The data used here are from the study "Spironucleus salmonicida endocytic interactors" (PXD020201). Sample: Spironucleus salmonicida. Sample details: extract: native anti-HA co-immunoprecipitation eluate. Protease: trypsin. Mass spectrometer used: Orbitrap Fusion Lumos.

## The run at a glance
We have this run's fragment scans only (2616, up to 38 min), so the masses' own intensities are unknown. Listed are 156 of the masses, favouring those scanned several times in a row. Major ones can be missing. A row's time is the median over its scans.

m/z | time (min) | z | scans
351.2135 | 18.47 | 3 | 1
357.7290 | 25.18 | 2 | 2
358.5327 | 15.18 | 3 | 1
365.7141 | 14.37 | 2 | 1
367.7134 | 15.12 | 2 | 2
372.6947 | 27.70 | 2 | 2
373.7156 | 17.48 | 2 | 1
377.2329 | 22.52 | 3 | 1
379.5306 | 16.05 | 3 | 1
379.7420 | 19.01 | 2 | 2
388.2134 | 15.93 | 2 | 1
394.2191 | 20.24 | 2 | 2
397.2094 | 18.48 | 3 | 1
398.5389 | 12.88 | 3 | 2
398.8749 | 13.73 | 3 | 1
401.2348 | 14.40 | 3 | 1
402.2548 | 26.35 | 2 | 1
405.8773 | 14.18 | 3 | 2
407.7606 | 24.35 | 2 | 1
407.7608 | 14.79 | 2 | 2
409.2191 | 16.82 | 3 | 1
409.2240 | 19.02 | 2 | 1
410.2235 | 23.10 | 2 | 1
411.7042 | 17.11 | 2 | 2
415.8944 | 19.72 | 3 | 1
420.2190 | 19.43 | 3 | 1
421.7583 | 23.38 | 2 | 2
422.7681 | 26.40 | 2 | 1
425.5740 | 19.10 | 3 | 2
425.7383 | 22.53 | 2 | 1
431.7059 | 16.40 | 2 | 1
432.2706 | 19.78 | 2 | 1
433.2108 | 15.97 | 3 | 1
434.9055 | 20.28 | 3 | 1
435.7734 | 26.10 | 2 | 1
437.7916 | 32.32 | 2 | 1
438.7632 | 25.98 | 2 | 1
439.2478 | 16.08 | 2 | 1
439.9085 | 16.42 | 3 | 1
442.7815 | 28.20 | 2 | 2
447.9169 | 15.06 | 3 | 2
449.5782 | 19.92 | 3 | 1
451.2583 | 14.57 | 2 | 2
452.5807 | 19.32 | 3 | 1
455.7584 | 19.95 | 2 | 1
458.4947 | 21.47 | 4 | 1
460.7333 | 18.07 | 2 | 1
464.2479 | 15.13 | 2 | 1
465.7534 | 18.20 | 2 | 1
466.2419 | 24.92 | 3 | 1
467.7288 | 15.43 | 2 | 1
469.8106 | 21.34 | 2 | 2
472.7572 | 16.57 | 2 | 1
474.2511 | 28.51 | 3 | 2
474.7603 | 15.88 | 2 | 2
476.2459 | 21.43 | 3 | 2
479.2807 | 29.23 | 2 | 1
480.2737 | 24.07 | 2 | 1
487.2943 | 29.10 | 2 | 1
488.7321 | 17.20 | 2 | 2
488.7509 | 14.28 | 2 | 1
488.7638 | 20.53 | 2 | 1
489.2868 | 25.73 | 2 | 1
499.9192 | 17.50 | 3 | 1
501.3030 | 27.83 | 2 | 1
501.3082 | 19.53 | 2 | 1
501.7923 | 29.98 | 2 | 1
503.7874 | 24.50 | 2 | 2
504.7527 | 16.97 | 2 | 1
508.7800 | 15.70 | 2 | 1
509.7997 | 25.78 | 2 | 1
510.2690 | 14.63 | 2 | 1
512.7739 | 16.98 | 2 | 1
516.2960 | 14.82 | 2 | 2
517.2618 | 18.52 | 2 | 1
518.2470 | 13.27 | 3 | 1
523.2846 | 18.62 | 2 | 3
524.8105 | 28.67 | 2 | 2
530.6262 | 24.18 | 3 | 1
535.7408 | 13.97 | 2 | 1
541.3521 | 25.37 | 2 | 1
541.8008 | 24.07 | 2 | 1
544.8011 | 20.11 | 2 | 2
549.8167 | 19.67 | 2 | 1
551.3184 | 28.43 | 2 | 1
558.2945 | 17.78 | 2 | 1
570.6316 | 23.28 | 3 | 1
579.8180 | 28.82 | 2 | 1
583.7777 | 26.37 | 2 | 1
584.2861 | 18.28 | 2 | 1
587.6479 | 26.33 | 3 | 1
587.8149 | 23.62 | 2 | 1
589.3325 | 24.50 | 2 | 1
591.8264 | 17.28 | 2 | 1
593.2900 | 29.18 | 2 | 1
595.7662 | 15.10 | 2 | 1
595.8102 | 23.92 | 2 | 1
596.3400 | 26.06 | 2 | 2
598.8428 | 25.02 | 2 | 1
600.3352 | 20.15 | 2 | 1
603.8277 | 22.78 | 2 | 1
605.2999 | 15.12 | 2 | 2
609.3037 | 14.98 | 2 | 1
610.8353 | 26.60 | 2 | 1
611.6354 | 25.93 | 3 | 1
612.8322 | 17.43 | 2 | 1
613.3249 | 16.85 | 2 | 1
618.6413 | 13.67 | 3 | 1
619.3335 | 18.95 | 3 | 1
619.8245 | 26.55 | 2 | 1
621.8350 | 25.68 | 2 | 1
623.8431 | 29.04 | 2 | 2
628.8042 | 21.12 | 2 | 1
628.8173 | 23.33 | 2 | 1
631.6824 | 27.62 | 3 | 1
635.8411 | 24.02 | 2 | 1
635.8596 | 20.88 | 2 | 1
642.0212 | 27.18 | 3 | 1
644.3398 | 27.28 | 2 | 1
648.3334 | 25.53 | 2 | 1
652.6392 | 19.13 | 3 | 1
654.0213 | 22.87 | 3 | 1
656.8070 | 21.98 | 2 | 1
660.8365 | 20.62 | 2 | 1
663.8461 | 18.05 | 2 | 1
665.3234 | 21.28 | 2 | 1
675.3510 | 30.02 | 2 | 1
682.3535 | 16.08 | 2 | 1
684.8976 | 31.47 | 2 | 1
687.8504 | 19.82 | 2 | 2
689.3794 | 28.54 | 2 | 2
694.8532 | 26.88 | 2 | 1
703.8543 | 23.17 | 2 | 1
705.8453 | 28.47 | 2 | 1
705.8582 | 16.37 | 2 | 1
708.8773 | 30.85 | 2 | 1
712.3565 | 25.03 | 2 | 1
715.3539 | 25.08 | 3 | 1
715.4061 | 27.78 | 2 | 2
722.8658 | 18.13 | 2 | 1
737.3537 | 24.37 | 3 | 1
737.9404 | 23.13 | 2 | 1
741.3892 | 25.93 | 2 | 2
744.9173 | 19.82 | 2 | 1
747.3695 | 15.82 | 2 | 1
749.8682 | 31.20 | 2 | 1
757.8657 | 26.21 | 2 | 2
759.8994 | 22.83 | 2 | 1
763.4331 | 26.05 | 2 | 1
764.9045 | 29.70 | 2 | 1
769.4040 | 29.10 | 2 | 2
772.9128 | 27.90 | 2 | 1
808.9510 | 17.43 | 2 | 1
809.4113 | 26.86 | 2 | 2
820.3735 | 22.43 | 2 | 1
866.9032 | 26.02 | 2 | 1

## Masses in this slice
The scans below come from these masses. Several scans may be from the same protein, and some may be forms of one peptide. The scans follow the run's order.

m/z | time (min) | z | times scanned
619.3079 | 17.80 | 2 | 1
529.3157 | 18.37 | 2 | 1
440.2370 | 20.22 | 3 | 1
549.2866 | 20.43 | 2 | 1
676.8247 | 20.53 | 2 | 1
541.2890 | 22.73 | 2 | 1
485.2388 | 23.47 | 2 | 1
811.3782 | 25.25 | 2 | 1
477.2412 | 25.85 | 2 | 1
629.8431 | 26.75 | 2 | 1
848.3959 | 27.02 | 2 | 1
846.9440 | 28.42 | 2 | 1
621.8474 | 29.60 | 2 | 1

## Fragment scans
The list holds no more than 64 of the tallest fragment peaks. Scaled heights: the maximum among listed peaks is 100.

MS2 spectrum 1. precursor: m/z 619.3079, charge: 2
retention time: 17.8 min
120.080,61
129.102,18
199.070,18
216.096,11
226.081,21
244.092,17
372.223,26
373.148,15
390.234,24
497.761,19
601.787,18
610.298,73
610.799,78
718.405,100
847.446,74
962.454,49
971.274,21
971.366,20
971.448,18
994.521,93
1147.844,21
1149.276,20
Fragment matches: 120.080 is imm F; 129.102 is y1-H2O; 216.096 is a2; 226.081 is b2-H2O; 244.092 is b2; 372.223 is y3-H2O; 373.148 is b3-H2O; 390.234 is y3; 497.761 is y8²⁺; 610.298 is precursor-H2O²⁺; 610.799 is precursor-H2O²⁺ isotope; 718.405 is y6; 847.446 is y7; 994.521 is y8
Rank 1: ENFESQLKDK (high)

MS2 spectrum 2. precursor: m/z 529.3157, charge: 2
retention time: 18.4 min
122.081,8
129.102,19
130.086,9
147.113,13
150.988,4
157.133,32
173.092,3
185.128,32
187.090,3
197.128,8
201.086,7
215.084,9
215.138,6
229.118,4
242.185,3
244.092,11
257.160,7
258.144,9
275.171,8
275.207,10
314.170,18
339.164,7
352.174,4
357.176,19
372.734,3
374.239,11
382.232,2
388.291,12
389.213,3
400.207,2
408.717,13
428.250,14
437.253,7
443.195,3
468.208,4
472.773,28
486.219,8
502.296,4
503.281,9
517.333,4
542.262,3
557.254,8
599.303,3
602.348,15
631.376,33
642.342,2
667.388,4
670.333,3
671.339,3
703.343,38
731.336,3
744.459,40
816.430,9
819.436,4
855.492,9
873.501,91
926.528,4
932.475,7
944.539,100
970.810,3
Fragment matches: 129.102 is y1-H2O; 130.086 is y1-NH3; 147.113 is y1; 157.133 is a2; 173.092 is int. AE-CO; 185.128 is b2; 201.086 is int. AE; 242.185 is int. LK; 244.092 is int. NE; 275.207 is y2; 314.170 is b3; 339.164 is int. EIN-H2O; 357.176 is int. EIN; 372.734 is y6²⁺; 388.291 is y3; 428.250 is y7-H2O²⁺; 437.253 is y7²⁺; 472.773 is y8²⁺; 486.219 is int. EINE; 517.333 is y4; 631.376 is y5; 642.342 is a6; 670.333 is b6; 744.459 is y6; 855.492 is y7-H2O; 873.501 is y7; 926.528 is y8-H2O; 944.539 is y8
Rank 1: IAEINELKK (very high)

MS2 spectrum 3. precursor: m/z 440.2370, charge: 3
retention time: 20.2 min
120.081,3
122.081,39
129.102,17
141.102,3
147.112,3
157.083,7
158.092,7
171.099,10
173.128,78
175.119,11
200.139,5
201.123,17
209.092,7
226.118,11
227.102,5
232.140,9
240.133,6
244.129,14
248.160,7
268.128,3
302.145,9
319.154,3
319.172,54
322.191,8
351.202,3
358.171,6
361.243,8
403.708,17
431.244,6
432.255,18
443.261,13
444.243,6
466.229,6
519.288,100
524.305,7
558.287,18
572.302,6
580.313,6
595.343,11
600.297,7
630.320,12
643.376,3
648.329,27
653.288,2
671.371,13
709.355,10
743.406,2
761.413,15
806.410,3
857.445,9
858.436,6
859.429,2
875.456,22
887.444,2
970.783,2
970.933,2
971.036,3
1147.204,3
Fragment matches: 158.092 is y1-NH3; 173.128 is a2; 175.119 is y1; 201.123 is b2; 232.140 is y2; 244.129 is int. DK; 302.145 is y3-NH3; 319.172 is y3; 358.171 is int. DKN; 432.255 is y4; 444.243 is b4; 519.288 is y5; 558.287 is b5; 630.320 is y6-H2O; 643.376 is a6; 648.329 is y6; 671.371 is b6; 743.406 is y7-H2O; 761.413 is y7; 857.445 is y8-H2O; 858.436 is y8-NH3; 875.456 is y8; 887.444 is b8
Rank 1: SLDKNIESISGR (very high)

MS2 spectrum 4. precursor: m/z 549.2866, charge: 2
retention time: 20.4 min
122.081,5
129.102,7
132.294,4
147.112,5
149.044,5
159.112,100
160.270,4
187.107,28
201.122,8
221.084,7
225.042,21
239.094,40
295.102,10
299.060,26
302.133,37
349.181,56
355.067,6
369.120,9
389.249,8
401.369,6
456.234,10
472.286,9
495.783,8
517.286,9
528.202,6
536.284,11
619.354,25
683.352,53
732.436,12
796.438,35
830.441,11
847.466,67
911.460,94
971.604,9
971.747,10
Fragment matches: 129.102 is y1-H2O; 147.112 is y1; 159.112 is a2; 187.107 is b2; 302.133 is b3; 389.249 is y3; 456.234 is y7²⁺; 472.286 is y4-CH4SO; 517.286 is precursor-CH4SO²⁺; 536.284 is y4; 619.354 is y5-CH4SO; 683.352 is y5; 732.436 is y6-CH4SO; 796.438 is y6; 847.466 is y7-CH4SO; 911.460 is y7
Rank 1: SVDLFM(+15.99)NKK (very high)

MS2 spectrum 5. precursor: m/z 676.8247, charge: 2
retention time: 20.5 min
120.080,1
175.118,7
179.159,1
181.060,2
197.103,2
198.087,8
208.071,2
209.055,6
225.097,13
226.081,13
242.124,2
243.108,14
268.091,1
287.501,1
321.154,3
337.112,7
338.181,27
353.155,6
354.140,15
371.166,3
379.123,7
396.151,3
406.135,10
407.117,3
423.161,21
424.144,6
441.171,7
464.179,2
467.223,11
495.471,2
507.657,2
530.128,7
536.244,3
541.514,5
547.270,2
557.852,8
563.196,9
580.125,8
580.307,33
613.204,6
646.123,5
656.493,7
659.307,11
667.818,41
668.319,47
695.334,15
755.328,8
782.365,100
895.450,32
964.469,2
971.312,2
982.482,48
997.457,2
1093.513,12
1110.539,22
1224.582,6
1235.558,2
Fragment matches: 175.118 is y1; 225.097 is b2-H2O; 226.081 is b2-NH3; 243.108 is b2; 321.154 is y2-NH3; 338.181 is y2; 353.155 is b3-H2O; 354.140 is b3-NH3; 371.166 is b3; 441.171 is b4-NH3; 467.223 is y3; 580.307 is y4; 667.818 is precursor-H2O²⁺; 668.319 is precursor-H2O²⁺ isotope; 695.334 is y5; 755.328 is b7-H2O; 782.365 is y6; 895.450 is y7; 964.469 is y8-H2O; 982.482 is y8; 997.457 is b9-H2O; 1093.513 is y9-NH3; 1110.539 is y9; 1224.582 is y10
Rank 1: QNQSISDIEYR (very high)

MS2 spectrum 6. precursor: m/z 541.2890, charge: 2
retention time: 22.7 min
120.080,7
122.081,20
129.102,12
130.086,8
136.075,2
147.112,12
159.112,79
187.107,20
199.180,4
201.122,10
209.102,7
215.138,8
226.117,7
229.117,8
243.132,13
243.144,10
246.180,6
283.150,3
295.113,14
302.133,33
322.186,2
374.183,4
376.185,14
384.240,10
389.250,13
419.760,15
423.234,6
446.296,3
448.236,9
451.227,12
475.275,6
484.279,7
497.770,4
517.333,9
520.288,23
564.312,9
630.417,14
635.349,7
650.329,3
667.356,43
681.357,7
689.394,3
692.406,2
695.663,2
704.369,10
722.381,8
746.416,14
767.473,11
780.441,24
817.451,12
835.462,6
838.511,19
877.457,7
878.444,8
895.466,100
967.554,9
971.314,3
Compared with scan 4, the neutral mass is about 16.00 Da lighter. Shared peaks include scan 4's b2, b3, y1 and y3. Moved by the same mass, divided by the ion's charge: that scan's y4 to 520.288, y5 to 667.356, y6 to 780.441, y7 to 895.466, y7²⁺ to 448.236.
Fragment matches: 120.080 is imm F; 129.102 is y1-H2O; 130.086 is y1-NH3; 147.112 is y1; 159.112 is a2; 187.107 is b2; 201.122 is int. DL-CO; 229.117 is int. DL; 243.144 is int. NK; 302.133 is b3; 374.183 is int. MNK; 376.185 is int. DLF; 389.250 is y3; 448.236 is y7²⁺; 497.770 is y8²⁺; 520.288 is y4; 650.329 is y5-NH3; 667.356 is y5; 780.441 is y6; 877.457 is y7-H2O; 878.444 is y7-NH3; 895.466 is y7
Rank 1: SVDLFMNKK (very high)
Apparently also in the isolation window: IEAHIASLVK [z=2] - 243.132 is b2; 246.180 is y2; 446.296 is y4; 451.227 is b4; 517.333 is y5; 564.312 is b5; 630.417 is y6; 635.349 is b6; 722.381 is b7; 767.473 is y7; 835.462 is b8; 838.511 is y8; 967.554 is y9

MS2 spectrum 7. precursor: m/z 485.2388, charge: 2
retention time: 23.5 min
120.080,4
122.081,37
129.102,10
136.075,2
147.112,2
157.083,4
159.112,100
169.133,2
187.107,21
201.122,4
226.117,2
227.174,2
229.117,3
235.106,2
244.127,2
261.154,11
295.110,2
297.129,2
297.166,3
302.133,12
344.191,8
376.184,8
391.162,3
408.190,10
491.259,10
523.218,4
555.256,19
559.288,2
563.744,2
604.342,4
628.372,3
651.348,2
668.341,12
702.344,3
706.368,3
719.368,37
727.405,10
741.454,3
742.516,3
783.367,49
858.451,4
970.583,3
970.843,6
Relative to scan 4, this peptide measures about 128.10 Da lighter. The peaks in common include scan 4's b2, b3 and y1. Moved by the same mass: that scan's y3 to 261.154 (y2 here), y4 to 408.190 (y3 here), y5 to 555.256 (y4 here), y6 to 668.341 (y5 here), y7 to 783.367 (y6 here).
Fragment matches: 120.080 is imm F; 129.102 is y1-H2O; 147.112 is y1; 159.112 is a2; 187.107 is b2; 201.122 is int. DL-CO; 229.117 is int. DL; 244.127 is y2-NH3; 261.154 is y2; 295.110 is int. FM(+15.99); 302.133 is b3; 344.191 is y3-CH4SO; 376.184 is int. DLF; 391.162 is y3-NH3; 408.190 is y3; 491.259 is y4-CH4SO; 523.218 is int. DLFM(+15.99); 555.256 is y4; 604.342 is y5-CH4SO; 668.341 is y5; 719.368 is y6-CH4SO; 783.367 is y6
Rank 1: SVDLFM(+15.99)NK (very high)

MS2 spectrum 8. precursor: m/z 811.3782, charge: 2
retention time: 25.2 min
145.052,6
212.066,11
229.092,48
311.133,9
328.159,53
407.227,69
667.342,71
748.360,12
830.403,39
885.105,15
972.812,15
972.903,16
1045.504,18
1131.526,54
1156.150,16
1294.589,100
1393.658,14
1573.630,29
Fragment matches: 212.066 is b2-NH3; 229.092 is b2; 311.133 is b3-NH3; 328.159 is b3; 407.227 is y3; 667.342 is y5; 830.403 is y6; 1131.526 is y9; 1294.589 is y10; 1393.658 is y11
Rank 1: NNVYSDVYPYPYK (very high)

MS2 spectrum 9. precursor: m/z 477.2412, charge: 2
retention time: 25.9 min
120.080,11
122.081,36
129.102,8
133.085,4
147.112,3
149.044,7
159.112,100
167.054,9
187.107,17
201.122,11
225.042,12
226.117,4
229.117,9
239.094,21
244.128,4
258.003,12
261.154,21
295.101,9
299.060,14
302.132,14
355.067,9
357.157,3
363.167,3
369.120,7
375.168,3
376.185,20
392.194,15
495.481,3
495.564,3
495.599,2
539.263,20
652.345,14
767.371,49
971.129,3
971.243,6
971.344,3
Relative to scan 7, this peptide measures about 16.00 Da lighter. The peaks in common include that scan's b2, b3, y1 and y2. Moved by the same mass: scan 7's y3 to 392.194, y4 to 539.263, y5 to 652.345, y6 to 767.371.
Fragment matches: 120.080 is imm F; 129.102 is y1-H2O; 147.112 is y1; 159.112 is a2; 187.107 is b2; 201.122 is int. DL-CO; 229.117 is int. DL; 244.128 is y2-NH3; 261.154 is y2; 302.132 is b3; 375.168 is y3-NH3; 376.185 is int. DLF; 392.194 is y3; 539.263 is y4; 652.345 is y5; 767.371 is y6
Rank 1: SVDLFMNK (very high)

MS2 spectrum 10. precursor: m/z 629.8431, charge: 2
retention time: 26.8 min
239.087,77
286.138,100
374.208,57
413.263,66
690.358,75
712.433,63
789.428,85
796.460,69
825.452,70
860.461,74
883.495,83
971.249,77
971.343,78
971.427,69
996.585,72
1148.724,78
Fragment matches: 286.138 is b3; 690.358 is y6; 789.428 is y7; 860.461 is y8
Rank 1: GDIIAVTGIPM(+15.99)R (high)

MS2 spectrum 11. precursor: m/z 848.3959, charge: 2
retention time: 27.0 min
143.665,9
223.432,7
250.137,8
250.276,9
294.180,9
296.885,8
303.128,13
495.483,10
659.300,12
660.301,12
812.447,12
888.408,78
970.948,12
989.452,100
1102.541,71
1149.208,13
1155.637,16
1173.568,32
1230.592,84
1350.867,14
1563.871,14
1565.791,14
Fragment matches: 294.180 is y2; 303.128 is b3; 659.300 is y5; 888.408 is y8; 989.452 is y9; 1102.541 is y10; 1173.568 is y11; 1230.592 is y12
Rank 1: STNYGALTGTASDYFK (very high)

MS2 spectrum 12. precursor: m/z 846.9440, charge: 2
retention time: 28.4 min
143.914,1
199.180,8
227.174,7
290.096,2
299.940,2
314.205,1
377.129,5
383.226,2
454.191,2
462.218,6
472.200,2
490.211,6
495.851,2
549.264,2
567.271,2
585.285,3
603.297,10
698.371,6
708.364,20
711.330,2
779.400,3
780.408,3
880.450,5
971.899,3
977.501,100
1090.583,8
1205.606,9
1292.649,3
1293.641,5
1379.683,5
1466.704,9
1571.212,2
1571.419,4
Fragment matches: 199.180 is a2; 227.174 is b2; 290.096 is int. SSD; 314.205 is b3; 377.129 is int. SSSD; 383.226 is b4-H2O; 585.285 is b6-H2O; 603.297 is b6; 698.371 is b7-H2O; 708.364 is y6; 779.400 is y7; 880.450 is y8; 977.501 is y9; 1090.583 is y10; 1205.606 is y11; 1292.649 is y12; 1379.683 is y13; 1466.704 is y14
Rank 1: ILSSSDLPTAPFTTSR (very high)

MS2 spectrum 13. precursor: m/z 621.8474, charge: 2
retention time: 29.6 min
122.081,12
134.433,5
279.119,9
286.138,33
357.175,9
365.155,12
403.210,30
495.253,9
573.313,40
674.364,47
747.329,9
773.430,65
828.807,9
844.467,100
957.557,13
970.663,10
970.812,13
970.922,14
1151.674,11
Relative to scan 10, the neutral mass is about 15.99 Da lighter. Recurring here: that scan's b3. Moved by the same mass: that scan's y6 to 674.364, y7 to 773.430, y8 to 844.467.
Fragment matches: 286.138 is b3; 403.210 is y3; 573.313 is y5; 674.364 is y6; 773.430 is y7; 844.467 is y8; 957.557 is y9
Rank 1: GDIIAVTGIPMR (very high)

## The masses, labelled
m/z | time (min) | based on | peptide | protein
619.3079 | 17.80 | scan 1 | ENFESQLKDK | lysine--tRNA ligase (V6LKV0)
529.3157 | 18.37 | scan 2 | IAEINELKK | lysine--tRNA ligase (V6LKV0)
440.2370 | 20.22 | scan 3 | SLDKNIESISGR | lysine--tRNA ligase (V6LKV0)
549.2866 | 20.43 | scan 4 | SVDLFM(+15.99)NKK | lysine--tRNA ligase (V6LKV0)
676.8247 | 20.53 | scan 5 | QNQSISDIEYR | lysine--tRNA ligase (V6LKV0)
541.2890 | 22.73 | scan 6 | SVDLFMNKK | lysine--tRNA ligase (V6LKV0)
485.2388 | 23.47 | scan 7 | SVDLFM(+15.99)NK | lysine--tRNA ligase (V6LKV0)
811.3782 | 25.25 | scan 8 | NNVYSDVYPYPYK | lysine--tRNA ligase (V6LKV0)
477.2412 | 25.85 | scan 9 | SVDLFMNK | lysine--tRNA ligase (V6LKV0)
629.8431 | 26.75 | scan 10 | GDIIAVTGIPM(+15.99)R | lysine--tRNA ligase (V6LKV0)
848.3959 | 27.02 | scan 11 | STNYGALTGTASDYFK | lysine--tRNA ligase (V6LKV0)
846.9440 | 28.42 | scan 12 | ILSSSDLPTAPFTTSR | lysine--tRNA ligase (V6LKV0)
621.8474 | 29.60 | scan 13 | GDIIAVTGIPMR | lysine--tRNA ligase (V6LKV0)

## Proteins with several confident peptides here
- Scans 1, 2, 3, 4, 5, 6, 7, 8, 9, 10, 11, 12 and 13: 10 peptides of lysine--tRNA ligase (SS50377_15012, V6LKV0). These scans cover residues 75-96, 120-131, 192-207, 215-226, 252-262, 267-275, 488-503 and 571-580 of its 638 residues.